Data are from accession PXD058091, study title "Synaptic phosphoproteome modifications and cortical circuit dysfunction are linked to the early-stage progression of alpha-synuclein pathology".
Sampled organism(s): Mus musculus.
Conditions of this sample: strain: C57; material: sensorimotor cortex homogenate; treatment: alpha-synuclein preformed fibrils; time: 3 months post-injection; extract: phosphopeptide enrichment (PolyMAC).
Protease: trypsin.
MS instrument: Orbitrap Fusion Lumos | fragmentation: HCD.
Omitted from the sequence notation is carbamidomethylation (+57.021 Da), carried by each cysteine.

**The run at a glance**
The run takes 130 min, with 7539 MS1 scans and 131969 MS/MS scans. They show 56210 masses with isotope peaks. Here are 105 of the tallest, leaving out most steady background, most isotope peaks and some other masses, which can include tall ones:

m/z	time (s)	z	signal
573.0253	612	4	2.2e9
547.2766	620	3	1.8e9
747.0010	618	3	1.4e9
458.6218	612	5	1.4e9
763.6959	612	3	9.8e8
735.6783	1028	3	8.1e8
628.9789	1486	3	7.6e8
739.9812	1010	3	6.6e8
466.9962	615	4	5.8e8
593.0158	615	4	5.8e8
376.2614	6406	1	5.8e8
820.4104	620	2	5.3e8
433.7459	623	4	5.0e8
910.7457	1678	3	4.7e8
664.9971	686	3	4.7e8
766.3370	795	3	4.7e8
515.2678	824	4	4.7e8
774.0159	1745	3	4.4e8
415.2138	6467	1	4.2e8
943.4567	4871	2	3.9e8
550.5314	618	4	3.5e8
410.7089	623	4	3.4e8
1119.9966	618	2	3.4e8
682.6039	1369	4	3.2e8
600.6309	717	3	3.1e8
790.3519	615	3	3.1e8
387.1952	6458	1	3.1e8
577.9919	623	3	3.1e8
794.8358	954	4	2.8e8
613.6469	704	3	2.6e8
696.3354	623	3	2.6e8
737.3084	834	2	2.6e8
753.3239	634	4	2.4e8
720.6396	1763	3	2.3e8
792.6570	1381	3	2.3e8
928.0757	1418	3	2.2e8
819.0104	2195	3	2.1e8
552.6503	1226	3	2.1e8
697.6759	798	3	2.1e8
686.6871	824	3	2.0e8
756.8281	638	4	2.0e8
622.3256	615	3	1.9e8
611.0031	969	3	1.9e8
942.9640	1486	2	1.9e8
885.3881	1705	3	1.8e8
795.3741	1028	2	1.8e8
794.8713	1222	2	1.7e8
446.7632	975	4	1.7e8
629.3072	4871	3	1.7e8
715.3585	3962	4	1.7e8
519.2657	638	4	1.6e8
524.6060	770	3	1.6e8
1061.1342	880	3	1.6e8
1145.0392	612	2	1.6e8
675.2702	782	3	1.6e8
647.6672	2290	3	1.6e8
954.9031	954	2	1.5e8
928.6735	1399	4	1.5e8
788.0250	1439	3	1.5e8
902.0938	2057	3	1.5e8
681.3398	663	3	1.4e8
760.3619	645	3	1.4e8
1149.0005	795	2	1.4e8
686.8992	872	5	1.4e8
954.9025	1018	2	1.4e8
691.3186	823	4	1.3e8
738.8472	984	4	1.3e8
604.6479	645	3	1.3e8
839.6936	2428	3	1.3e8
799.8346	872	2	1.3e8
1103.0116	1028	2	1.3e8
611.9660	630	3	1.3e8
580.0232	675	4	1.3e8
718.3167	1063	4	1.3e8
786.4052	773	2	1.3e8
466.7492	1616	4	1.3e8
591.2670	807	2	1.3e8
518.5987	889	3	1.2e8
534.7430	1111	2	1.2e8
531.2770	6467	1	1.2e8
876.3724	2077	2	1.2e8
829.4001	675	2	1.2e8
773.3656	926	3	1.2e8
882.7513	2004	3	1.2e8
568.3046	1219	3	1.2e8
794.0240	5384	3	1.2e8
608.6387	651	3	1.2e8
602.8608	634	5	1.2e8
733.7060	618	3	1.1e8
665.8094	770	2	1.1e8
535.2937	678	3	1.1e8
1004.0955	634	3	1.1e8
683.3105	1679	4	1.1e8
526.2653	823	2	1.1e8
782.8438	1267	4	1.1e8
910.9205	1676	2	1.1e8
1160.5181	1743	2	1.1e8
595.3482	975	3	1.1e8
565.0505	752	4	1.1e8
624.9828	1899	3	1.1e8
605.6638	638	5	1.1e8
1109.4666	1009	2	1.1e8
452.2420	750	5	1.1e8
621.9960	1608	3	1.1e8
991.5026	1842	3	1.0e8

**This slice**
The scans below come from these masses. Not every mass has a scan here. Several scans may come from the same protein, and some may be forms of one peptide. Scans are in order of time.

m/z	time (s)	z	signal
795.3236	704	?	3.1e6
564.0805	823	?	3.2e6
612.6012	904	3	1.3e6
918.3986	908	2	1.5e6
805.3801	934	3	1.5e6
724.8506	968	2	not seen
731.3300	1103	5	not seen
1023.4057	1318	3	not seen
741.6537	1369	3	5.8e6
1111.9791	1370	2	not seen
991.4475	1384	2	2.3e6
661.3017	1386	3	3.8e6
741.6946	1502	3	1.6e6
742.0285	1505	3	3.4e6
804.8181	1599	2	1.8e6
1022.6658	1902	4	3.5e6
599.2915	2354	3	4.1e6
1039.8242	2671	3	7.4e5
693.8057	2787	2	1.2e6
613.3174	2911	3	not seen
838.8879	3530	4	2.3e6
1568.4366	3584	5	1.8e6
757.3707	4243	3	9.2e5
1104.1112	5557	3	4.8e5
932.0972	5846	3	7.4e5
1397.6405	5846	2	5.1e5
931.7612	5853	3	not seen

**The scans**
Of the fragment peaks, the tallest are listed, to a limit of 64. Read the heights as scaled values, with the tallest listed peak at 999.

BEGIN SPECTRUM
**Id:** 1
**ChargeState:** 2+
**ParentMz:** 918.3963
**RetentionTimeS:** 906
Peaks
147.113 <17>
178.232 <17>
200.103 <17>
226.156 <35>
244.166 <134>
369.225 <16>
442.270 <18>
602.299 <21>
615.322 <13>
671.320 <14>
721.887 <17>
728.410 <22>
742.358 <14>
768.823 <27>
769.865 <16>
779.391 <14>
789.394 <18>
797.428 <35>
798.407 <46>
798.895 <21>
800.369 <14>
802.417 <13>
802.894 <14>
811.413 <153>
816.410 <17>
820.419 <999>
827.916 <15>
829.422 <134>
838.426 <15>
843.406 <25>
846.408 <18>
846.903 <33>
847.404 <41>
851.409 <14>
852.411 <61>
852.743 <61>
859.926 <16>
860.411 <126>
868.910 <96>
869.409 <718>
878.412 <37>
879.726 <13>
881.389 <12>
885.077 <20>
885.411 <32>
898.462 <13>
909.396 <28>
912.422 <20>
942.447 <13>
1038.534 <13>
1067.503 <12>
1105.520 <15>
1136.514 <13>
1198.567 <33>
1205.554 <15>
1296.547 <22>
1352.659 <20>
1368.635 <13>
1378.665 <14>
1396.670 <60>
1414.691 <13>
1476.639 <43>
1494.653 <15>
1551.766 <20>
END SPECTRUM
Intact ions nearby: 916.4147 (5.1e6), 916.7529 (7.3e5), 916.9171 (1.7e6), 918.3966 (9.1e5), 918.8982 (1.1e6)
Assignments:
y1	147.113
b2	200.103
y2-H2O	226.156
y2	244.166
y4	442.270
y5	602.299
b6	615.322
y6-H3PO4	671.320
b7	728.410
y7-H3PO4	742.358
y14-H3PO4^2	769.865
b8-H3PO4	797.428
y8-H3PO4	843.406
prec-H3PO4^2	869.409
b9-H3PO4	898.462
prec-H2O^2	909.396
b10	1067.503
b11-H3PO4	1136.514
b12-H3PO4	1296.547
b14-H3PO4	1494.653
Best hit: AQATSRLS[Phospho]TAS[Phospho]CPTPK [95%]
Protein: Gephyrin (Gphn, Q8BUV3)

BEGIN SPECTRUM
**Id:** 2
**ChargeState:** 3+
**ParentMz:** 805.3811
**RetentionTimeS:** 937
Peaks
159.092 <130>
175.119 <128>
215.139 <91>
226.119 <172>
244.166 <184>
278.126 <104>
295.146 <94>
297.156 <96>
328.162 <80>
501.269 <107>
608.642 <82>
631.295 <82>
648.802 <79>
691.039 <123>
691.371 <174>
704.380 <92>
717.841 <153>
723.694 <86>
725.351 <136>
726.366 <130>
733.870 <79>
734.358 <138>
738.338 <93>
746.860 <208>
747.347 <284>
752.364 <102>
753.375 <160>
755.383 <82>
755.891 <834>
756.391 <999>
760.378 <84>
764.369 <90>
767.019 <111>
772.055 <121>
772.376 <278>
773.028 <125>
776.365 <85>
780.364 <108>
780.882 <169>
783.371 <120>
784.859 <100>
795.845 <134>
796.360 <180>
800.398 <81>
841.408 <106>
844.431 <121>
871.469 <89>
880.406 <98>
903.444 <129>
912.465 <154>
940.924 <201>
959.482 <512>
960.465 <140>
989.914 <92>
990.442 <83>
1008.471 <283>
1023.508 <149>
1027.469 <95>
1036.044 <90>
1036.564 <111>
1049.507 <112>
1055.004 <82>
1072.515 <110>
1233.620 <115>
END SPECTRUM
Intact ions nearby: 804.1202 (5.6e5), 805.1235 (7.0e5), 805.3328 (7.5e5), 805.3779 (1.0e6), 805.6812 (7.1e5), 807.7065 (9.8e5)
Assignments:
y1	175.119
b5	328.162
y16^2	780.364
y9	844.431
y22-H3PO4^2	959.482
y22^2	1008.471
y24-H3PO4^2	1023.508
y24^2	1072.515
Best hit: GAAAGAPSGSGAHGVS[Phospho]GVVGGGSAPDKR [55%] or anything else [45%]
Protein: BTB/POZ domain-containing protein KCTD8 (Kctd8, Q50H33), if the peptide is right

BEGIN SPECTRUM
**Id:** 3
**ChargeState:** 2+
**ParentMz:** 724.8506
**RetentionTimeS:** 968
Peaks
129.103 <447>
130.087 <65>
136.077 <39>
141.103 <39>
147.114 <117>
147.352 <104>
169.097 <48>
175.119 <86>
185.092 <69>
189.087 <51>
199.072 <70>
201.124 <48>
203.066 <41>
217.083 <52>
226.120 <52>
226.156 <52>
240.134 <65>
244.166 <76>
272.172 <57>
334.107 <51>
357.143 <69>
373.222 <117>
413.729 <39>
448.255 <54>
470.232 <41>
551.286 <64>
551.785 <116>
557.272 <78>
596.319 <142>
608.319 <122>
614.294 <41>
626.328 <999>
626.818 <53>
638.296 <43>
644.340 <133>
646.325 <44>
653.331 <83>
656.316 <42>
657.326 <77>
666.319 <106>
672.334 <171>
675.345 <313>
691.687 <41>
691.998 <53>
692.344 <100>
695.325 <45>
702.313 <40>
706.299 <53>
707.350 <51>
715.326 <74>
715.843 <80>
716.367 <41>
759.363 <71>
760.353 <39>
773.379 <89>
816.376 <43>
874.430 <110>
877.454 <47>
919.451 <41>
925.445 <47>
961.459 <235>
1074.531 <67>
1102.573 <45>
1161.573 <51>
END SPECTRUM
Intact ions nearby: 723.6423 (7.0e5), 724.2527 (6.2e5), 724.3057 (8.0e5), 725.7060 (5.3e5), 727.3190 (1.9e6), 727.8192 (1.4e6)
Assignments:
y1	175.119
a2	189.087
b2-H2O	199.072
b2	217.083
y2	272.172
b4-H2O	357.143
b5-H2O	470.232
y5-H2O	557.272
y6	672.334
prec-H2O^2	715.843
b8-H2O	759.363
y7	773.379
b9	874.430
b10	961.459
y10	1074.531
y11	1161.573
Best hit: DTASLSTTPSESPR [99%]
Protein: Gephyrin (Gphn, Q8BUV3)

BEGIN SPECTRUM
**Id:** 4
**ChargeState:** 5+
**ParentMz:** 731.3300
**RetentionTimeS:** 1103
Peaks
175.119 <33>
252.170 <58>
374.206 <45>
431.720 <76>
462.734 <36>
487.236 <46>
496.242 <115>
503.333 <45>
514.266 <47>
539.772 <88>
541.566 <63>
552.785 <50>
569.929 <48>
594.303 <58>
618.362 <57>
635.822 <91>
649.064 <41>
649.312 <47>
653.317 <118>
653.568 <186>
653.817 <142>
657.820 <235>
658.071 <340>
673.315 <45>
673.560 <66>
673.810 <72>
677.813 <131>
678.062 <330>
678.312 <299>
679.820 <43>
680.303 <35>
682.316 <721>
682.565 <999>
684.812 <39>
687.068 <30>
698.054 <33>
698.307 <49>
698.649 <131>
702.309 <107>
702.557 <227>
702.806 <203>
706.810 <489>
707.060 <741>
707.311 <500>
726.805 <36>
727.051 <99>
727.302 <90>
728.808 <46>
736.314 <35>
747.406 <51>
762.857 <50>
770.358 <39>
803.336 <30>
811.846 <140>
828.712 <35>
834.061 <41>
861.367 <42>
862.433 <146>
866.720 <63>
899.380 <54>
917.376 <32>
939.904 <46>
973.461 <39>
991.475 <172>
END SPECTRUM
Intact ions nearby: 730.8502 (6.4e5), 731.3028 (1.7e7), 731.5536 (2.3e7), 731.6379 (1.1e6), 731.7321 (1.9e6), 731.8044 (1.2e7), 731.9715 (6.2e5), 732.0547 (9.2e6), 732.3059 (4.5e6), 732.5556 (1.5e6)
Assignments:
y1	175.119
y10^2	462.734
y12^2	539.772
y7	673.315
Best hit: RDSDM[Oxidation]ASHIQQPGGHGNPGPAPSPS[Phospho]PGPGPGPGASER [20%] or RDSDM[Oxidation]ASHIQQPGGHGNPGPAPS[Phospho]PSPGPGPGPGASER [20%] or anything else [60%]
Localization is not certain.
Protein: Asc-type amino acid transporter 1 (Slc7a10, P63115), if the peptide is right

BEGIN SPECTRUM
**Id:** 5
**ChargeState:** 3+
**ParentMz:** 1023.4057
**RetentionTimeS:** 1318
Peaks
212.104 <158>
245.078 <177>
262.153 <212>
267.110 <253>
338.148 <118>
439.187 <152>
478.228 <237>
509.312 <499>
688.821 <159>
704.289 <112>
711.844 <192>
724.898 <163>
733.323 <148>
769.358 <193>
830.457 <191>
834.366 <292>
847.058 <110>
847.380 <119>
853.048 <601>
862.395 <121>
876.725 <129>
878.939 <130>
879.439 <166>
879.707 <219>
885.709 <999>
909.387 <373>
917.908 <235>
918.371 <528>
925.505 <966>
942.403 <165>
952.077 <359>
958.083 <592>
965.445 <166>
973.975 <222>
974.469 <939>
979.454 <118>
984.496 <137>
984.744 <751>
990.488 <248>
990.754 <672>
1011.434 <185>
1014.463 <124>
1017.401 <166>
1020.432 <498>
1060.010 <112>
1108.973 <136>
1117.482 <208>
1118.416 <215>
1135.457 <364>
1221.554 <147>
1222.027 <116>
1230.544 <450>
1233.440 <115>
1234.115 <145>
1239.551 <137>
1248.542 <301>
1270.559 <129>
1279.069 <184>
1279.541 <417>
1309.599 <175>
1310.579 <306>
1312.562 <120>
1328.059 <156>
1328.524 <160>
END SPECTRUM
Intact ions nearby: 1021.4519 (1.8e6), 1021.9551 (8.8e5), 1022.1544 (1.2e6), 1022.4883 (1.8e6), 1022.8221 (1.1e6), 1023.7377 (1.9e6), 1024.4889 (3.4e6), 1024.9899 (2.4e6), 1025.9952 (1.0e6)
Assignments:
b2	245.078
y2	262.153
internal PPED	439.187
y4	478.228
y13-H3PO4^2	688.821
y7-H3PO4	733.323
y8-H3PO4	834.366
b16-H2O^2	909.387
y24^3	918.371
prec-H3PO4^3	990.754
b9	1011.434
prec-H2O^3	1017.401
y10-H3PO4	1020.432
y20-H3PO4^2	1108.973
y10	1118.416
y11-H3PO4	1135.457
y11	1233.440
y12-H3PO4	1248.542
y23-H3PO4^2	1279.541
y24-H3PO4^2	1328.059
y23^2	1328.524
Best hit: EDAPPEDKESES[Phospho]EAKLDGETAS[Phospho]DSESR [50%] or EDAPPEDKES[Phospho]ESEAKLDGETAS[Phospho]DSESR [35%] or EDAPPEDKESES[Phospho]EAKLDGET[Phospho]ASDSESR [5%]
Localization is not certain.
Protein: Phosphatidate cytidylyltransferase 2 (Cds2, Q99L43)

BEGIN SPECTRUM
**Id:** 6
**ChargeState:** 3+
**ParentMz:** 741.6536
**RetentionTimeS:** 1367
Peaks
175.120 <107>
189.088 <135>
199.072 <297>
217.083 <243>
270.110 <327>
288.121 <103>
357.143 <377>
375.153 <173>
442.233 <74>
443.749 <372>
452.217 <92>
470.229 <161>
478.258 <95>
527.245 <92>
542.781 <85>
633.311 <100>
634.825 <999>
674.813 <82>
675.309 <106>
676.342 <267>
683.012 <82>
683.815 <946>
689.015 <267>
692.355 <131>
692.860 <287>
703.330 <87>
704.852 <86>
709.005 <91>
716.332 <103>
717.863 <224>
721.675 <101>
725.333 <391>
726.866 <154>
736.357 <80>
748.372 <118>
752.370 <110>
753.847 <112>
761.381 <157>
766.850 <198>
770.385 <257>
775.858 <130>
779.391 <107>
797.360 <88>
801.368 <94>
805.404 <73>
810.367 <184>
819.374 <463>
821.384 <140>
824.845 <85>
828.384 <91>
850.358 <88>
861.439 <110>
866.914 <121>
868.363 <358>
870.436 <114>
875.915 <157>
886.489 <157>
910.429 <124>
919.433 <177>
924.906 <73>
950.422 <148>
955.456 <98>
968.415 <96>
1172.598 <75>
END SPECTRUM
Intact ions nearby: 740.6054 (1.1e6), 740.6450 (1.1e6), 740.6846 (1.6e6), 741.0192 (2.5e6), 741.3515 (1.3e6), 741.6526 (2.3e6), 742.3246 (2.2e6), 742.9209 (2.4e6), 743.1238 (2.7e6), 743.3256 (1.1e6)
Assignments:
y1	175.120
a2	189.088
b2-H2O	199.072
b2	217.083
b3-H2O	270.110
b3	288.121
b4-H2O	357.143
b4	375.153
y8^2	443.749
b5-H2O	470.229
y9-H3PO4^2	478.258
y9^2	527.245
y10-H3PO4^2	542.781
y12-H3PO4^2	634.825
y12-H2O^2	674.813
y12^2	683.815
y13-H3PO4^2	725.333
y14-H3PO4^2	775.858
y15-H3PO4^2	819.374
y14^2	824.845
y15^2	868.363
y16-H3PO4^2	875.915
y8	886.489
y17-H3PO4^2	919.433
y16^2	924.906
y17^2	968.415
Best hit: DTASLSTT[Phospho]PSES[Phospho]PRAQATSR [98%]
Protein: Gephyrin (Gphn, Q8BUV3)

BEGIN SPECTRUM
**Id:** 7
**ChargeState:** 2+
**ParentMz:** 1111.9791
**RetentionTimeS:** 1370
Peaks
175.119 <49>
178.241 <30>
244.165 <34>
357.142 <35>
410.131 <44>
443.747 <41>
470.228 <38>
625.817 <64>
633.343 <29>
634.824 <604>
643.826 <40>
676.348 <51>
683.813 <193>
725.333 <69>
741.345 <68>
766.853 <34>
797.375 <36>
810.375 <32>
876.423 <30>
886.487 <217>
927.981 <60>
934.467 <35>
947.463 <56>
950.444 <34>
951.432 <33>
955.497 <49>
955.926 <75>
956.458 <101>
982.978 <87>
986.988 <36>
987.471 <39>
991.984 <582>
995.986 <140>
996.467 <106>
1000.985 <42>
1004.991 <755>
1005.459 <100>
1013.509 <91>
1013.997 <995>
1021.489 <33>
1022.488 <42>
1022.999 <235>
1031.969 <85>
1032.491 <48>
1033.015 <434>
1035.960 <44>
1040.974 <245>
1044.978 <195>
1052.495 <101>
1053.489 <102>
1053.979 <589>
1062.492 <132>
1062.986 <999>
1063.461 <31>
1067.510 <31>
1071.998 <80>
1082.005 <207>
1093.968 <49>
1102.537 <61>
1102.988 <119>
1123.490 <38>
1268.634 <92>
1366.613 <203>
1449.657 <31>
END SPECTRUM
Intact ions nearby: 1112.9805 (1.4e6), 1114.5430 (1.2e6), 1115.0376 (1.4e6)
The same neutral mass as scan 6, in a different charge state and at about the same time. Shared peaks include scan 6's y1, y8 and y12^2.
Assignments:
y1	175.119
b4-H2O	357.142
b5-H2O	470.228
y6	633.343
y12-H3PO4^2	634.824
y12^2	683.813
y13-H3PO4^2	725.333
y8	886.487
y19-H3PO4^2	1005.459
y9	1053.489
prec-H3PO4^2	1062.986
y12-H3PO4	1268.634
y12	1366.613
y13-H3PO4	1449.657
Best hit: DTASLSTT[Phospho]PSES[Phospho]PRAQATSR [80%] or DTAS[Phospho]LSTTPSES[Phospho]PRAQATSR [5%] or anything else [15%]
Localization is not certain.
Protein: Gephyrin (Gphn, Q8BUV3)

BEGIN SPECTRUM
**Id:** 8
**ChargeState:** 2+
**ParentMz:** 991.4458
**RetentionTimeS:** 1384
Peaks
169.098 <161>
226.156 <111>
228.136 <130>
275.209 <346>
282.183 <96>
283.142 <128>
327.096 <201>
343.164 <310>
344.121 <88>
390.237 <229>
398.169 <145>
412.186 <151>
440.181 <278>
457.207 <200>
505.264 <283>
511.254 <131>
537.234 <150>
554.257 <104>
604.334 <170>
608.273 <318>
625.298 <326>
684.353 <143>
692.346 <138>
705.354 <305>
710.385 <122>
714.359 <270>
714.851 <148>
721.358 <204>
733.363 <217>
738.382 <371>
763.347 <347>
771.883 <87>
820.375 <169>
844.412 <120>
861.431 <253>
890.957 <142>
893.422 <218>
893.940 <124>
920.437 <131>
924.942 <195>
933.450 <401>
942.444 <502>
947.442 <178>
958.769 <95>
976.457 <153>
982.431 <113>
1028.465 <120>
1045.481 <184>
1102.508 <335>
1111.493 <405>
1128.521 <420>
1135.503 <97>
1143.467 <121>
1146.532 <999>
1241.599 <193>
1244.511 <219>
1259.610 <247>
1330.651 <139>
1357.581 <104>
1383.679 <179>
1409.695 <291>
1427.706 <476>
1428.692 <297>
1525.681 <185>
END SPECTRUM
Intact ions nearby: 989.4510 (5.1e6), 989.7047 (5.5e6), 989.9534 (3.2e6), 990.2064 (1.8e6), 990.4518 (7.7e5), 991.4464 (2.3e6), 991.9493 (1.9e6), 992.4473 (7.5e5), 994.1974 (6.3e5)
Assignments:
internal PA	169.098
b3	228.136
y2	275.209
internal PAI	282.183
internal NPA	283.142
b4	343.164
y3	390.237
internal DNPA	398.169
b5-NH3	440.181
b5	457.207
y4	505.264
b6-NH3	537.234
b6	554.257
y5	604.334
b7-NH3	608.273
b7	625.298
a8	710.385
y13-H3PO4^2	714.359
b8-NH3	721.358
b8	738.382
y13^2	763.347
y14^2	820.375
y7-NH3	844.412
y7	861.431
y8	976.457
prec-H2O^2	982.431
y9-H3PO4	1045.481
y9	1143.467
y10-H3PO4	1146.532
y10	1244.511
y11-H3PO4	1259.610
y12-H3PO4	1330.651
y11	1357.581
y13-H3PO4	1427.706
y13	1525.681
Best hit: GGIDNPAITS[Phospho]DQEVDDKK [99%]
Protein: Rho GTPase-activating protein 5 (Arhgap5, P97393)

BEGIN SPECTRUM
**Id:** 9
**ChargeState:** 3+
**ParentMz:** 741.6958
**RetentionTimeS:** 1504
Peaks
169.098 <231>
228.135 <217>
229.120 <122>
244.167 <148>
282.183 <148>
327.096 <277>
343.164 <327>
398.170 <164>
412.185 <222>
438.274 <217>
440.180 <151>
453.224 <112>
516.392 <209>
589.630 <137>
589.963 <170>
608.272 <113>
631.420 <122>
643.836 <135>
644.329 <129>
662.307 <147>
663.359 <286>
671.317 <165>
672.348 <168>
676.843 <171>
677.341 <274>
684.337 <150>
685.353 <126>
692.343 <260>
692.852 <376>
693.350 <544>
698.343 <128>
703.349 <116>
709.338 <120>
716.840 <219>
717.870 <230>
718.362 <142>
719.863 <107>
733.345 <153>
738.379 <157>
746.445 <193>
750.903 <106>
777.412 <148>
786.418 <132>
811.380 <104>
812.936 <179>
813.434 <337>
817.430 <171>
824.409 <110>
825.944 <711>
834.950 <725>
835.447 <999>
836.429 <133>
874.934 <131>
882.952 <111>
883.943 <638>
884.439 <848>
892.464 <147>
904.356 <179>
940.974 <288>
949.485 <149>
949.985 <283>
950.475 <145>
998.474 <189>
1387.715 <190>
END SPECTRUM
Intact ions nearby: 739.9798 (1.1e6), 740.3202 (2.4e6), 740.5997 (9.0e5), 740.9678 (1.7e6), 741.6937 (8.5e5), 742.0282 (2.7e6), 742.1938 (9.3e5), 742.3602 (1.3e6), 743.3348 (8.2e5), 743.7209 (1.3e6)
Relative to scan 8, this peptide measures about 241.19 Da heavier. Shared peaks include that scan's b3, b4 and b8. Shifted by that mass, divided by the ion's charge: that scan's y2 to 516.392 (y4 here), y3 to 631.420 (y5 here), y4 to 746.445 (y6 here), y13^2 to 883.943 (y15^2 here).
Assignments:
b3	228.135
internal PAI	282.183
b4	343.164
internal DNPA	398.170
b5-NH3	440.180
y4	516.392
b7-NH3	608.272
y5	631.420
y11-H3PO4^2	643.836
b8	738.379
y6	746.445
y13-H3PO4^2	750.903
y14-H3PO4^2	786.418
y15-H3PO4^2	834.950
y15-H3PO4^2 iso1	835.447
y15-H2O^2	874.934
y15^2	883.943
y15^2 iso1	884.439
y17-H3PO4^2	949.485
y17-H3PO4^2 iso1	949.985
y17^2	998.474
y12-H3PO4	1387.715
Best hit: GGIDNPAITS[Phospho]DQEVDDKKIK [95%]
Protein: Rho GTPase-activating protein 5 (Arhgap5, P97393)

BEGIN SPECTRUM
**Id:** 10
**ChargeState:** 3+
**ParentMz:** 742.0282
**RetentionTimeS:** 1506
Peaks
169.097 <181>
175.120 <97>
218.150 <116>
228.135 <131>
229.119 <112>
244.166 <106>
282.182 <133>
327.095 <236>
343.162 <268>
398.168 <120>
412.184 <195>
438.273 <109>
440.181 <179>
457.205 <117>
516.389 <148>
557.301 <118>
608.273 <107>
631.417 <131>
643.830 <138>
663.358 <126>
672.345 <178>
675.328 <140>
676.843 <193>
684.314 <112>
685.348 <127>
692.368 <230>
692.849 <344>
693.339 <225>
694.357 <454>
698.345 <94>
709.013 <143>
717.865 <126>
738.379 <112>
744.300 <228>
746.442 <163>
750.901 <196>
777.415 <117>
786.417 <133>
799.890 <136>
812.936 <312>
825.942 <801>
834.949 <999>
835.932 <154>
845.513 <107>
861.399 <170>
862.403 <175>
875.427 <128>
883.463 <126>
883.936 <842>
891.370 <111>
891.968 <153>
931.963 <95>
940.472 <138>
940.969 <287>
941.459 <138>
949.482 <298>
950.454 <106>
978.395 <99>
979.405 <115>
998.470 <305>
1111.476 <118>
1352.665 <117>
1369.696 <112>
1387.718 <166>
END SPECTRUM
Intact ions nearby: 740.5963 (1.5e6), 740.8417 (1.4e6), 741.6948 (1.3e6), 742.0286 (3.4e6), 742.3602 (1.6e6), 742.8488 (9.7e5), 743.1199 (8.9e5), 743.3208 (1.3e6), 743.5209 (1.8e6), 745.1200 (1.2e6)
Assignments:
internal PA	169.097
b3	228.135
internal ID	229.119
internal PAI	282.182
b4	343.162
internal DNPA	398.168
b5-NH3	440.181
b5	457.205
y4	516.389
b7-NH3	608.273
y5	631.417
y11-H3PO4^2	643.830
y11-NH3^2	684.314
y12-H3PO4^2	694.357
b8	738.379
y6	746.442
y13-H3PO4^2	750.901
y14-H3PO4^2	786.417
y13^2	799.890
y15-H3PO4^2	834.949
y7	845.513
y15-NH3^2	875.427
y15^2	883.936
y16-H3PO4^2	891.968
y17-H3PO4^2	949.482
y17^2	998.470
y12-H3PO4	1387.718
Best hit: GGIDNPAITS[Phospho]DQEVDDKKIK as its M+1 isotope [90%] or GGIDNPAIT[Phospho]SDQEVDDKKIK as its M+1 isotope [10%]
Localization is not certain.
Protein: Rho GTPase-activating protein 5 (Arhgap5, P97393)

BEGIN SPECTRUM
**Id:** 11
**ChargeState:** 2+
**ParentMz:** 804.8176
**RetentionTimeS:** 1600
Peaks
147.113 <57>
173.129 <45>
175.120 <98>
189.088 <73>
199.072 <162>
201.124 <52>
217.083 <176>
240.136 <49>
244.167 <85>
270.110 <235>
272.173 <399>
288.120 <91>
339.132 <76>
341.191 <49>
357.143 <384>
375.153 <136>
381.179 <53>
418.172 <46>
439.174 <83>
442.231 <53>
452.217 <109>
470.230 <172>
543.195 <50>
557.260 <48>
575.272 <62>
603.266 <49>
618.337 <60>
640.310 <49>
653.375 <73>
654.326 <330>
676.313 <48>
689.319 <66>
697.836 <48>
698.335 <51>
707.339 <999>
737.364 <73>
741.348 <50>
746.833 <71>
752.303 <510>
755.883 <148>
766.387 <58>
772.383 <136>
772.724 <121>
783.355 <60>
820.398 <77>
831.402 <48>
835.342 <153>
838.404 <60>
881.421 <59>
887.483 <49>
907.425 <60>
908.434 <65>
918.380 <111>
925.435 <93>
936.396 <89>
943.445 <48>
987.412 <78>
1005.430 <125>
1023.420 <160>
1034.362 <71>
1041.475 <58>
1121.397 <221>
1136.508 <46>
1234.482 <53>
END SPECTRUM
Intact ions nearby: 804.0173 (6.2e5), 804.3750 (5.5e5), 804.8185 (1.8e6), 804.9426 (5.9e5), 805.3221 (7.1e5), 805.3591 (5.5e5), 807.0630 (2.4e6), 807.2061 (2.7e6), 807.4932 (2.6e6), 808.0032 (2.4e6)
Against scan 3, this peptide measures about 159.93 Da heavier. The peaks in common include that scan's b2, y1 and y2. Moved by the same mass: scan 3's y10 to 1234.482.
Assignments:
internal SL-CO	173.129
y1	175.120
a2	189.088
b2-H2O	199.072
internal SL	201.124
b2	217.083
b3-H2O	270.110
y2	272.173
b3	288.120
y3-H3PO4	341.191
b4-H2O	357.143
b4	375.153
y7-H3PO4^2	418.172
y3	439.174
b5-H2O	470.230
b6-H2O	557.260
b6	575.272
y6-H3PO4	654.326
b7	676.313
y6	752.303
y7-H3PO4	835.342
b10-H3PO4	943.445
y8	1034.362
y9	1121.397
y10-H3PO4	1136.508
y10	1234.482
Best hit: DTASLSTT[Phospho]PSES[Phospho]PR [98%]
Protein: Gephyrin (Gphn, Q8BUV3)

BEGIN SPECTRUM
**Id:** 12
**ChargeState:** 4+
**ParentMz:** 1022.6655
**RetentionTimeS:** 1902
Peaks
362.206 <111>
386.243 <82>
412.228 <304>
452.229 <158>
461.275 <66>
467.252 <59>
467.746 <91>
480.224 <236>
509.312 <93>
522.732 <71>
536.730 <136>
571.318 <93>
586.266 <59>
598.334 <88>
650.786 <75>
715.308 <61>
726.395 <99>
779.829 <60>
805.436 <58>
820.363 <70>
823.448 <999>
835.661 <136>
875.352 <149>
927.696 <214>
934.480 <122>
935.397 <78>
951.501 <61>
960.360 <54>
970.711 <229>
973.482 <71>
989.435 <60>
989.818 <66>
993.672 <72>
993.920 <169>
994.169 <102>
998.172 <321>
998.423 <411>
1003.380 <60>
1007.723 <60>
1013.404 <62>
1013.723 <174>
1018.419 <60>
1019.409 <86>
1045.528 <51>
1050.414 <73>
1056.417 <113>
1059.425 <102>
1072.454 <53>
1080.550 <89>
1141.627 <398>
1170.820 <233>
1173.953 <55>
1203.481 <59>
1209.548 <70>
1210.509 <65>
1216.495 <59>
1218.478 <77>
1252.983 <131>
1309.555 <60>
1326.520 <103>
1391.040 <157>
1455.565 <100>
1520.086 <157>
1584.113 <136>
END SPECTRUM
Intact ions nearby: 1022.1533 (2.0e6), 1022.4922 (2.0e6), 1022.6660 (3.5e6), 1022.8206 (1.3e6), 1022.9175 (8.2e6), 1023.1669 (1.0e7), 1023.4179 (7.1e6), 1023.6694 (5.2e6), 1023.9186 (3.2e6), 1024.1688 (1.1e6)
Assignments:
y4	362.206
y9^2	412.228
a5	452.229
y5	461.275
y10-H2O^2	467.252
y10-NH3^2	467.746
b5	480.224
b10^2	536.730
b11^2	586.266
y6	598.334
b12^2	650.786
b13^2	715.308
y8	726.395
b14^2	779.829
y9-H2O	805.436
b8	820.363
y9	823.448
y10-NH3	934.480
b9	935.397
y10	951.501
b24^3	960.360
prec-H3PO4^4	998.172
prec-H3PO4^4 iso1	998.423
b25^3	1003.380
prec-NH3^4	1018.419
b18-H2O^2	1050.414
b18^2	1059.425
b10	1072.454
y11	1080.550
b20-H2O^2	1173.953
y31^3	1203.481
b21^2	1218.478
b22-H3PO4^2	1252.983
b23-H3PO4^2	1326.520
b24-H3PO4^2	1391.040
b25-H3PO4^2	1455.565
b26-H3PO4^2	1520.086
b27-H3PO4^2	1584.113
Best hit: AAEAHPQDDHVEEECFHDCSAS[Phospho]FEEEQPGAHVAGSK [50%] or AAEAHPQDDHVEEECFHDCS[Phospho]ASFEEEQPGAHVAGSK [45%]
Localization is not certain.
Protein: Tetratricopeptide repeat protein 1 (Ttc1, Q91Z38)

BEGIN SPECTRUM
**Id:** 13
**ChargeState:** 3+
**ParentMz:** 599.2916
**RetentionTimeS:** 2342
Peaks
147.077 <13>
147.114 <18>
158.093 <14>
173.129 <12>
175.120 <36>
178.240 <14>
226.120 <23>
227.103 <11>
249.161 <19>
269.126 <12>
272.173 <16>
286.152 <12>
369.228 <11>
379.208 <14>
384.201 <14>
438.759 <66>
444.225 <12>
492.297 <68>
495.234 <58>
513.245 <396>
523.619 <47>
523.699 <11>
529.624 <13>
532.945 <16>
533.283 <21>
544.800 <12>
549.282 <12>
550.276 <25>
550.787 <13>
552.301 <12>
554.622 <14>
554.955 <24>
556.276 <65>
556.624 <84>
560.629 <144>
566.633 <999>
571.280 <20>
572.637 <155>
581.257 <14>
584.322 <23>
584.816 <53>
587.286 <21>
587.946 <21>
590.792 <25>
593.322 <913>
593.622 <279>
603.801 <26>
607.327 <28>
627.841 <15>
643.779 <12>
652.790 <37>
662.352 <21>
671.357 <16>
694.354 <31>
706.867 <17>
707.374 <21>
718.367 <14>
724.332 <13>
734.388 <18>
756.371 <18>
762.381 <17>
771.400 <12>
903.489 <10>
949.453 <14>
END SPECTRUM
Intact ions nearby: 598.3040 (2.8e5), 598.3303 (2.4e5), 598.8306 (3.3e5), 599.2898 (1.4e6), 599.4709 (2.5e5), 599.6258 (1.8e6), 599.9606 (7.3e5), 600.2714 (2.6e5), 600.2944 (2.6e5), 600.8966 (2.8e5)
Assignments:
y1-NH3	158.093
y1	175.120
b2-NH3	269.126
b2	286.152
y3	379.208
y7^2	438.759
b4	444.225
y4	492.297
b5-H3PO4	513.245
y9^2	544.800
y14^3	556.276
prec-H3PO4^3	566.633
y10-H2O^2	584.322
y10-NH3^2	584.816
y10^2	593.322
prec-NH3^3	593.622
b11-H3PO4^2	603.801
y5	607.327
y11-H3PO4^2	627.841
b11-H2O^2	643.779
b11^2	652.790
y12-H3PO4^2	671.357
internal PPDRID	694.354
y13-H3PO4^2	706.867
y13-H3PO4^2 iso1	707.374
b14-H3PO4^2	762.381
Best hit: ERASS[Phospho]PPDRIDIFGR [99%]
Protein: Arginine and glutamate-rich protein 1 (Arglu1, Q3UL36)

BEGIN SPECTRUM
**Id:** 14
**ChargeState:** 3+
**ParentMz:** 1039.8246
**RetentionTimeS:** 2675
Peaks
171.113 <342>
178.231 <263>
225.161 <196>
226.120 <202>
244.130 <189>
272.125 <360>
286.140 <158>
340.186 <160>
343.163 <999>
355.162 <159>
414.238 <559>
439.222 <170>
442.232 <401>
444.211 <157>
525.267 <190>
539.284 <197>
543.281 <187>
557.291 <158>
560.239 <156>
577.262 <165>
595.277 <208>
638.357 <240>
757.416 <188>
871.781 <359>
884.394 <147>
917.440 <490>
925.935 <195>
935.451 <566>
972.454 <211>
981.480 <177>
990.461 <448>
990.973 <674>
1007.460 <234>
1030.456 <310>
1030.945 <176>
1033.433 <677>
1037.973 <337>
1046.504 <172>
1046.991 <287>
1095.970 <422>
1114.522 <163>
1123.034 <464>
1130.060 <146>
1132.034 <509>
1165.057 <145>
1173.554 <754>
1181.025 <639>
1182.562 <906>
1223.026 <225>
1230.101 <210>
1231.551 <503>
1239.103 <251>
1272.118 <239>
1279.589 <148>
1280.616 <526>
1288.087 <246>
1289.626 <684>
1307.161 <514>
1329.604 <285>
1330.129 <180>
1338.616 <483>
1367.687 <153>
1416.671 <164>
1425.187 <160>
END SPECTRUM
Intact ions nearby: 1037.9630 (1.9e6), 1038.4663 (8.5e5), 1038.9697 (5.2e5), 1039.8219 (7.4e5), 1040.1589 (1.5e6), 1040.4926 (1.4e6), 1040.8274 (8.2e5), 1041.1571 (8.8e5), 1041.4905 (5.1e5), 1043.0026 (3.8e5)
Assignments:
b2	171.113
internal GSV-H2O	226.120
internal GSV	244.130
internal VDG	272.125
b3	286.140
b4	343.163
a5	414.238
y3	439.222
b5	442.232
b6-H2O	525.267
b6	543.281
y5-H3PO4	595.277
b7-H2O	638.357
b8	757.416
y18-H3PO4^2	925.935
y9-H3PO4	935.451
y9	1033.433
y20-H3PO4^2	1046.991
y20^2	1095.970
y22-H3PO4^2	1132.034
y22^2	1181.025
y23-H3PO4^2	1182.562
y23-NH3^2	1223.026
y23^2	1231.551
y24-H3PO4^2	1239.103
y24-NH3^2	1279.589
y24^2	1288.087
y25-H3PO4^2	1289.626
y25-H2O^2	1329.604
y25^2	1338.616
y27-H3PO4^2	1367.687
y27^2	1416.671
y28-H3PO4^2	1425.187
Best hit: AVDGVTLTGINQTGDQSGQNKPGSVS[Phospho]SYEK [45%] or AVDGVTLTGINQTGDQSGQNKPGSVSS[Phospho]YEK [30%] or AVDGVTLTGINQTGDQSGQNKPGS[Phospho]VSSYEK [10%]
Localization is not certain.
Protein: Protein kinase C and casein kinase substrate in neurons 2 (Pacsin2, A0A2R8W6S4)

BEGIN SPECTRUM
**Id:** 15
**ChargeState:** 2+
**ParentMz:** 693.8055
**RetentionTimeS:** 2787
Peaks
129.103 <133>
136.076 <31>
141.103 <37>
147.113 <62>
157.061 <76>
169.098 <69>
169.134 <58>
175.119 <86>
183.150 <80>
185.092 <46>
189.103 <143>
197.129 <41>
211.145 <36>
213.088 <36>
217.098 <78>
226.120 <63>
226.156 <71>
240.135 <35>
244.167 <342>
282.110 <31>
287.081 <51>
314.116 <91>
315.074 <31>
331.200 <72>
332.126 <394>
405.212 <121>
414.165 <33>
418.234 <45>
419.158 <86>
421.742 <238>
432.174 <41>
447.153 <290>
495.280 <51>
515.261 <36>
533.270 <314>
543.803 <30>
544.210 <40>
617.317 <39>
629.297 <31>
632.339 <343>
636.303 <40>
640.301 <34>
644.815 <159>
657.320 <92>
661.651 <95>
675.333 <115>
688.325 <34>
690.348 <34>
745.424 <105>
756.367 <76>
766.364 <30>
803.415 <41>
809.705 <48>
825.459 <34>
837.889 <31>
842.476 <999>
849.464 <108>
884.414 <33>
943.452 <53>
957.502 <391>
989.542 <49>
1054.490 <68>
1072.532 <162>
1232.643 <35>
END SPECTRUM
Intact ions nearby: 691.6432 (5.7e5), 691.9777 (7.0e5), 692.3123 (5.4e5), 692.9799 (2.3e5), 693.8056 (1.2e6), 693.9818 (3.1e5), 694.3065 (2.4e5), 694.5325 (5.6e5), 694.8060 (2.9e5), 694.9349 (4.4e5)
Assignments:
y1	175.119
internal PI-CO	183.150
internal DP-CO	185.092
internal PI	211.145
internal DP	213.088
b2-H3PO4	217.098
a2	287.081
b2	315.074
b3-H3PO4	332.126
y3	405.212
y7^2	421.742
b4-H3PO4	447.153
y4-H2O	515.261
y4	533.270
b5-H3PO4	544.210
y5	632.339
prec-H3PO4^2	644.815
y6	745.424
b7-H3PO4	756.367
y7	842.476
b8-H3PO4	884.414
y8	957.502
y9	1072.532
Best hit: S[Phospho]FDDPIVQTER [99%]
Protein: Heat shock 70 kDa protein 4L (Hspa4l, P48722)

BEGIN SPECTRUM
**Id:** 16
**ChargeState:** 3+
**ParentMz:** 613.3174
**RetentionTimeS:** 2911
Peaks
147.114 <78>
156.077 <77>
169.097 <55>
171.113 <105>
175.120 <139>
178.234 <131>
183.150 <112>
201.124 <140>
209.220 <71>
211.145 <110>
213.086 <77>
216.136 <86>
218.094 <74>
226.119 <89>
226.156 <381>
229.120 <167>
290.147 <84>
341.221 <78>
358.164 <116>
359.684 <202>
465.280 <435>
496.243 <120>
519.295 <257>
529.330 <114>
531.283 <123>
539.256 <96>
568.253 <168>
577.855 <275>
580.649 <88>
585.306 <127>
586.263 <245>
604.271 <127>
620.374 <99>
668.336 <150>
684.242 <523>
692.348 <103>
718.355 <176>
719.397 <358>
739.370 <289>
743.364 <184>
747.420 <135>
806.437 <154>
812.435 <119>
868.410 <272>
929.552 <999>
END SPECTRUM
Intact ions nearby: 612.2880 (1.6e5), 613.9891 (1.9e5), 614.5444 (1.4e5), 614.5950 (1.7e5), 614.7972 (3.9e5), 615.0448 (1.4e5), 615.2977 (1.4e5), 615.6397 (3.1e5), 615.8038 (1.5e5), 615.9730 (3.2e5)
Assignments:
y1	147.114
internal PI-CO	183.150
internal TV	201.124
internal PI	211.145
b2	216.136
internal PQ	226.119
internal PK	226.156
y8^2	465.280
y4	519.295
y9^2	529.330
y10^2	577.855
b5-H3PO4	586.263
b5	684.242
y12-H2O^2	719.397
y14-H3PO4^2	806.437
y8	929.552
Best hit: KSS[Phospho]WDPKPITVPQFK [80%] or KS[Phospho]SWDPKPITVPQFK [15%]
Localization is not certain.
Protein: Protein DOP1B (Dop1b, Q3UHQ6)

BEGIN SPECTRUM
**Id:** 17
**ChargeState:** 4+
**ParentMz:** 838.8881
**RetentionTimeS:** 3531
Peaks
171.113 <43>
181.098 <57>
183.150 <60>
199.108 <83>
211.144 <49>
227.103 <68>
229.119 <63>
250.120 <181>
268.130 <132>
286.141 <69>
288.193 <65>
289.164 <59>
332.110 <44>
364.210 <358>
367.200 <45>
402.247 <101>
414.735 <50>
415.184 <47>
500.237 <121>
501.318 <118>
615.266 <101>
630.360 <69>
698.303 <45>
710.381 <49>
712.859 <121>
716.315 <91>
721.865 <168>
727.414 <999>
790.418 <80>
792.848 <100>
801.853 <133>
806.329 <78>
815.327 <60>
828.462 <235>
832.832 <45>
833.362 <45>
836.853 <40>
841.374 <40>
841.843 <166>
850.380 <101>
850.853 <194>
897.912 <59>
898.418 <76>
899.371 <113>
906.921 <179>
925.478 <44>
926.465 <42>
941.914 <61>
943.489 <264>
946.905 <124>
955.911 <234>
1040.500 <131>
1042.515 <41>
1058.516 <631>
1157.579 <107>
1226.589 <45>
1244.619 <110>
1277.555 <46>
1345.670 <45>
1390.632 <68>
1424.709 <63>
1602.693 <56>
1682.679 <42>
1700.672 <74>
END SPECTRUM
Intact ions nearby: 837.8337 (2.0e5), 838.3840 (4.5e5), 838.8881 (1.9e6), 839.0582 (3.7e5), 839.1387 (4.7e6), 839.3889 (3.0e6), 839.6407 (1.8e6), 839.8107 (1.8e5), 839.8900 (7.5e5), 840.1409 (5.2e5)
Assignments:
internal PT-CO	171.113
internal PT-H2O	181.098
internal PL-CO	183.150
internal PT	199.108
internal PL	211.144
internal PE	227.103
b2	229.119
b3-H2O	268.130
b3	286.141
y2	289.164
internal DSE	332.110
y6^2	364.210
y3	402.247
y7^2	414.735
b4	415.184
internal PTSVD	500.237
y4	501.318
internal PTSVDD	615.266
y5	630.360
y6-NH3	710.381
y13-H2O^2	712.859
y13^2	721.865
y6	727.414
b16-H3PO4^2	801.853
b15^2	815.327
y7	828.462
b16-H2O^2	841.843
b17-H3PO4^2	850.380
b17^2	899.371
b18-H3PO4^2	906.921
y8-H2O	925.478
y8-NH3	926.465
y8	943.489
b18-H2O^2	946.905
b18^2	955.911
y9-H2O	1040.500
y9	1058.516
y10	1157.579
y11	1244.619
y12	1345.670
y13-H2O	1424.709
b16-H3PO4	1602.693
b16	1700.672
Best hit: LDGETAS[Phospho]DSESRAETAPLPTSVDDTPEVLNR [35%] or LDGETASDS[Phospho]ESRAETAPLPTSVDDTPEVLNR [25%] or LDGETASDSES[Phospho]RAETAPLPTSVDDTPEVLNR [20%] or LDGET[Phospho]ASDSESRAETAPLPTSVDDTPEVLNR [10%]
Localization is not certain.
Protein: Phosphatidate cytidylyltransferase 2 (Cds2, Q99L43)

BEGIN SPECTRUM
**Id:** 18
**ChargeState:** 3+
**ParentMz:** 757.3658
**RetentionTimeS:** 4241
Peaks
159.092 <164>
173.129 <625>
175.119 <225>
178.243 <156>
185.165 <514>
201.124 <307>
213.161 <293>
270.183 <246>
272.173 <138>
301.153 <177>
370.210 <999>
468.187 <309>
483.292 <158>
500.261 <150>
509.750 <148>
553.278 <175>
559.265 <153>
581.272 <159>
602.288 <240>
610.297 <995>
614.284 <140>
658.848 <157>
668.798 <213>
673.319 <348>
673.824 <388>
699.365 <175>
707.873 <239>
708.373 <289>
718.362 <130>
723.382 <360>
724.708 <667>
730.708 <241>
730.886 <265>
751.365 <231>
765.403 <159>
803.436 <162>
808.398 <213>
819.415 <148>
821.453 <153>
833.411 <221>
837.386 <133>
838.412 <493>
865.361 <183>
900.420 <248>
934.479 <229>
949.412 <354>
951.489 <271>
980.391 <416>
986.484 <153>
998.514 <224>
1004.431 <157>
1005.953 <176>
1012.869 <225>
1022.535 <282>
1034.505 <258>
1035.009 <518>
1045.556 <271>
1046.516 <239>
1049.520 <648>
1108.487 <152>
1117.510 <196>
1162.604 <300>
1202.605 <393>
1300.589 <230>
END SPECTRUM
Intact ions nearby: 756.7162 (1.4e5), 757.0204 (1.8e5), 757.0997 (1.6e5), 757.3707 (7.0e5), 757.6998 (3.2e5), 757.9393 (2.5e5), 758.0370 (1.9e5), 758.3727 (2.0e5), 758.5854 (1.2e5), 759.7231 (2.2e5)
Assignments:
b10-H2O^2	602.288
b11^2	668.798
prec-H3PO4^3	724.708
prec-H2O^3	751.365
y7	803.436
b7	865.361
b16-H3PO4^2	900.420
y8	934.479
b16^2	949.412
b8	980.391
b17^2	1005.953
y9	1049.520
b9	1108.487
y10	1162.604
Best hit: ARS[Phospho]NENLDKIDMSLDDIIK [90%]
Protein: UAP56-interacting factor (Fyttd1, Q91Z49)

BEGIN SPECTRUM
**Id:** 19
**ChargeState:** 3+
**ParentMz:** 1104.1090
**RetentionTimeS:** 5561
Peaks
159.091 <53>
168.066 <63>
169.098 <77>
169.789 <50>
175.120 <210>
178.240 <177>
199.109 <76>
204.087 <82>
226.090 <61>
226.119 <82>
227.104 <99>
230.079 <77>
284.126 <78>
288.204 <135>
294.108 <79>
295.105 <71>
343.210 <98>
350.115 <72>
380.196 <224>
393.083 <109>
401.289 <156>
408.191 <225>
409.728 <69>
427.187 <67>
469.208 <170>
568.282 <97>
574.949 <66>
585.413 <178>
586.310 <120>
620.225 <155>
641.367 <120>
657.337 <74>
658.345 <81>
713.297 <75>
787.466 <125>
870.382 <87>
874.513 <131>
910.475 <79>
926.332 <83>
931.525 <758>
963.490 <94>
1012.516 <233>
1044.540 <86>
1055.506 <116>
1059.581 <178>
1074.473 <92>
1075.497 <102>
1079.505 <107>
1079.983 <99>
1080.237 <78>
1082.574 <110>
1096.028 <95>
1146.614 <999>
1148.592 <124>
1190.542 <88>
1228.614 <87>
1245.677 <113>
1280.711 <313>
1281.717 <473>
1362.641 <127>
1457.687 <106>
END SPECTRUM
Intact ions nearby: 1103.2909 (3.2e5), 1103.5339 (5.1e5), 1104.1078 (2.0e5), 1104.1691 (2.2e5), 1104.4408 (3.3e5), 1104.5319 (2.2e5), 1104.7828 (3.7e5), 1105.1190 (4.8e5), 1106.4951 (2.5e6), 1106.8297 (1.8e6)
Assignments:
y1	175.120
y2	288.204
b3-H3PO4	295.105
b3	393.083
y3	401.289
b4-H3PO4	408.191
y5	585.413
y7	787.466
y8	874.513
b8-H3PO4	926.332
y9	931.525
y10	1059.581
y11	1146.614
y12	1245.677
Best hit: [Gln->pyro-Glu]-QNS[Phospho]LNDECCQS[Phospho]DLEDNVSQGSSDALLLR [90%]
Protein: BTB/POZ domain-containing protein KCTD8 (Kctd8, Q50H33)

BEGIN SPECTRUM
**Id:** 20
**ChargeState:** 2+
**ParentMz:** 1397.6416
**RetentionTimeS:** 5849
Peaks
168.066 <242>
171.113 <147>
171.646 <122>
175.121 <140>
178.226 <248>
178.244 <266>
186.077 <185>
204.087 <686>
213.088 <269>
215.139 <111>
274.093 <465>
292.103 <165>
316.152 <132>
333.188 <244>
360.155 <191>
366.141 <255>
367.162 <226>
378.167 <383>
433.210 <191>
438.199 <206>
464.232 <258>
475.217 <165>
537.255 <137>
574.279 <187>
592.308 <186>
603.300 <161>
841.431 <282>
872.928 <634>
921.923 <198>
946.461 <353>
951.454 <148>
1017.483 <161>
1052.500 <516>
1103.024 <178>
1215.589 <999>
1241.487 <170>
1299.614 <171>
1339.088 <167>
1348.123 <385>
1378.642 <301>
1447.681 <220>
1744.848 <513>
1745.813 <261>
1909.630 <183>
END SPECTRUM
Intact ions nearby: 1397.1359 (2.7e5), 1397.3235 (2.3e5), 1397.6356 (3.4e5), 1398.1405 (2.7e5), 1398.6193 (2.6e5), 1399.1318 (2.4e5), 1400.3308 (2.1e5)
Assignments:
y1	175.121
internal PD	213.088
internal LT	215.139
y3	333.188
b3-H2O	360.155
b3	378.167
y4	464.232
b5-H2O	574.279
b5	592.308
y7	841.431
y15-H3PO4^2	872.928
y15^2	921.923
y16-H3PO4^2	946.461
b8	951.454
y18-H3PO4^2	1052.500
y19-H3PO4^2	1103.024
y10	1215.589
y22-NH3^2	1339.088
prec-H3PO4^2	1348.123
y11	1378.642
y12-H3PO4	1447.681
y15-H3PO4	1744.848
Best hit: VDYLTPDFPSLS[Phospho]YPNYYTLMTGR as its M+1 isotope [95%] or VDYLTPDFPS[Phospho]LSYPNYYTLMTGR as its M+1 isotope [5%]
Localization is not certain.
Protein: Glycerophosphocholine cholinephosphodiesterase ENPP6 (Enpp6, Q8BGN3)

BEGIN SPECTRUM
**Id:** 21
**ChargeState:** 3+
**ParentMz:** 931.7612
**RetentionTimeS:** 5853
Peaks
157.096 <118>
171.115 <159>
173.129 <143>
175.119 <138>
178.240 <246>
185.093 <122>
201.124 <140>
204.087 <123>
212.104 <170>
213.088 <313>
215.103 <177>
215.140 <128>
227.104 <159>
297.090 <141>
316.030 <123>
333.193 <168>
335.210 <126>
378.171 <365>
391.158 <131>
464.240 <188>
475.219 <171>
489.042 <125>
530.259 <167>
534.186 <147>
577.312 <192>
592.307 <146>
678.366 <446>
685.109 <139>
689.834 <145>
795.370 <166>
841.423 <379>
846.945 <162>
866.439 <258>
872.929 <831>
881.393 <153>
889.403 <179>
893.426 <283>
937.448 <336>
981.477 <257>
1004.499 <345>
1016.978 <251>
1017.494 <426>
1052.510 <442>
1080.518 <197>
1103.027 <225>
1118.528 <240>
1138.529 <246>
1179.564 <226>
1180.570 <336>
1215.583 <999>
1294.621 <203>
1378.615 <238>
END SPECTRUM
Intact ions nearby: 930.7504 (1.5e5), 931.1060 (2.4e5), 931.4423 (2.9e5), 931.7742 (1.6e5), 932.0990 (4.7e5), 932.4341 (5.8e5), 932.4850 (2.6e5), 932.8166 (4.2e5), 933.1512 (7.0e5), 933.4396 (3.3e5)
Assignments:
internal PS-CO	157.096
internal SL-CO	173.129
y1	175.119
internal PS	185.093
internal SL	201.124
internal PN	212.104
internal PD	213.088
b2	215.103
internal LT	215.140
y3	333.193
b3	378.171
y5	577.312
b5	592.307
y6	678.366
y11^2	689.834
y7	841.423
y15-H3PO4^2	872.929
y8	1004.499
y18-H3PO4^2	1052.510
y19-H3PO4^2	1103.027
y9	1118.528
y10	1215.583
Best hit: VDYLTPDFPSLS[Phospho]YPNYYTLMTGR [50%] or VDYLTPDFPS[Phospho]LSYPNYYTLMTGR [45%]
Localization is not certain.
Protein: Glycerophosphocholine cholinephosphodiesterase ENPP6 (Enpp6, Q8BGN3)

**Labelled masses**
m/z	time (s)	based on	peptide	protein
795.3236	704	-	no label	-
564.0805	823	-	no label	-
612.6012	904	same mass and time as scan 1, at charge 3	AQATSRLS[Phospho]TAS[Phospho]CPTPK	Gphn
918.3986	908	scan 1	AQATSRLS[Phospho]TAS[Phospho]CPTPK	Gphn
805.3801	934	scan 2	GAAAGAPSGSGAHGVS[Phospho]GVVGGGSAPDKR (uncertain)	Kctd8, if the peptide is right
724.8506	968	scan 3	DTASLSTTPSESPR	Gphn
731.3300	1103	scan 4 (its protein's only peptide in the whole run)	RDSDM[Oxidation]ASHIQQPGGHGNPGPAPSPS[Phospho]PGPGPGPGASER (only a guess)	Slc7a10, if the peptide is right (rests on one peptide)
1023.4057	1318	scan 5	EDAPPEDKESES[Phospho]EAKLDGETAS[Phospho]DSESR (site uncertain)	Cds2
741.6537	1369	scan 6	DTASLSTT[Phospho]PSES[Phospho]PRAQATSR	Gphn
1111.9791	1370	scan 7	DTASLSTT[Phospho]PSES[Phospho]PRAQATSR (site uncertain)	Gphn
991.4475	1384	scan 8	GGIDNPAITS[Phospho]DQEVDDKK	Arhgap5
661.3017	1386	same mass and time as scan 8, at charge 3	GGIDNPAITS[Phospho]DQEVDDKK	Arhgap5
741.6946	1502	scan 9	GGIDNPAITS[Phospho]DQEVDDKKIK	Arhgap5
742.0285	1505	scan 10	GGIDNPAITS[Phospho]DQEVDDKKIK as its M+1 isotope (site uncertain)	Arhgap5
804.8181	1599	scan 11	DTASLSTT[Phospho]PSES[Phospho]PR	Gphn
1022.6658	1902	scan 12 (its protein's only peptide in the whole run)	AAEAHPQDDHVEEECFHDCSAS[Phospho]FEEEQPGAHVAGSK (site uncertain)	Ttc1 (rests on one peptide)
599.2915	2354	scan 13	ERASS[Phospho]PPDRIDIFGR	Arglu1
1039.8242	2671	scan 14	AVDGVTLTGINQTGDQSGQNKPGSVS[Phospho]SYEK (site uncertain)	Pacsin2
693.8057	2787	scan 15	S[Phospho]FDDPIVQTER	Hspa4l
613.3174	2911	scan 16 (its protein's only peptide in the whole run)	KSS[Phospho]WDPKPITVPQFK (site uncertain)	Dop1b (rests on one peptide)
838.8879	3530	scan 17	LDGETAS[Phospho]DSESRAETAPLPTSVDDTPEVLNR (site uncertain)	Cds2
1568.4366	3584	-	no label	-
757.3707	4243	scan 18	ARS[Phospho]NENLDKIDMSLDDIIK	Fyttd1
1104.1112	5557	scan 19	[Gln->pyro-Glu]-QNS[Phospho]LNDECCQS[Phospho]DLEDNVSQGSSDALLLR	Kctd8
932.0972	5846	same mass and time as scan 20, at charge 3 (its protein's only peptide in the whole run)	VDYLTPDFPSLS[Phospho]YPNYYTLMTGR as its M+1 isotope (site uncertain)	Enpp6 (rests on one peptide)
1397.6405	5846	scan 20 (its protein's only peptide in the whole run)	VDYLTPDFPSLS[Phospho]YPNYYTLMTGR as its M+1 isotope (site uncertain)	Enpp6 (rests on one peptide)
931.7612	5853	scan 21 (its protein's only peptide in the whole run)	VDYLTPDFPSLS[Phospho]YPNYYTLMTGR (site uncertain)	Enpp6 (rests on one peptide)

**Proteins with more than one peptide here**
- Scans 1, 3, 6, 7 and 11: 3 peptides of Gephyrin (Gphn, Q8BUV3). These scans cover residues 259-288 of its 769 residues.
- Scans 5 and 17: 2 peptides of Phosphatidate cytidylyltransferase 2 (Cds2, Q99L43). These scans cover residues 11-56 of its 444 residues.
- Scans 8, 9 and 10: 2 peptides of Rho GTPase-activating protein 5 (Arhgap5, P97393). These scans cover residues 1210-1229 of its 1503 residues.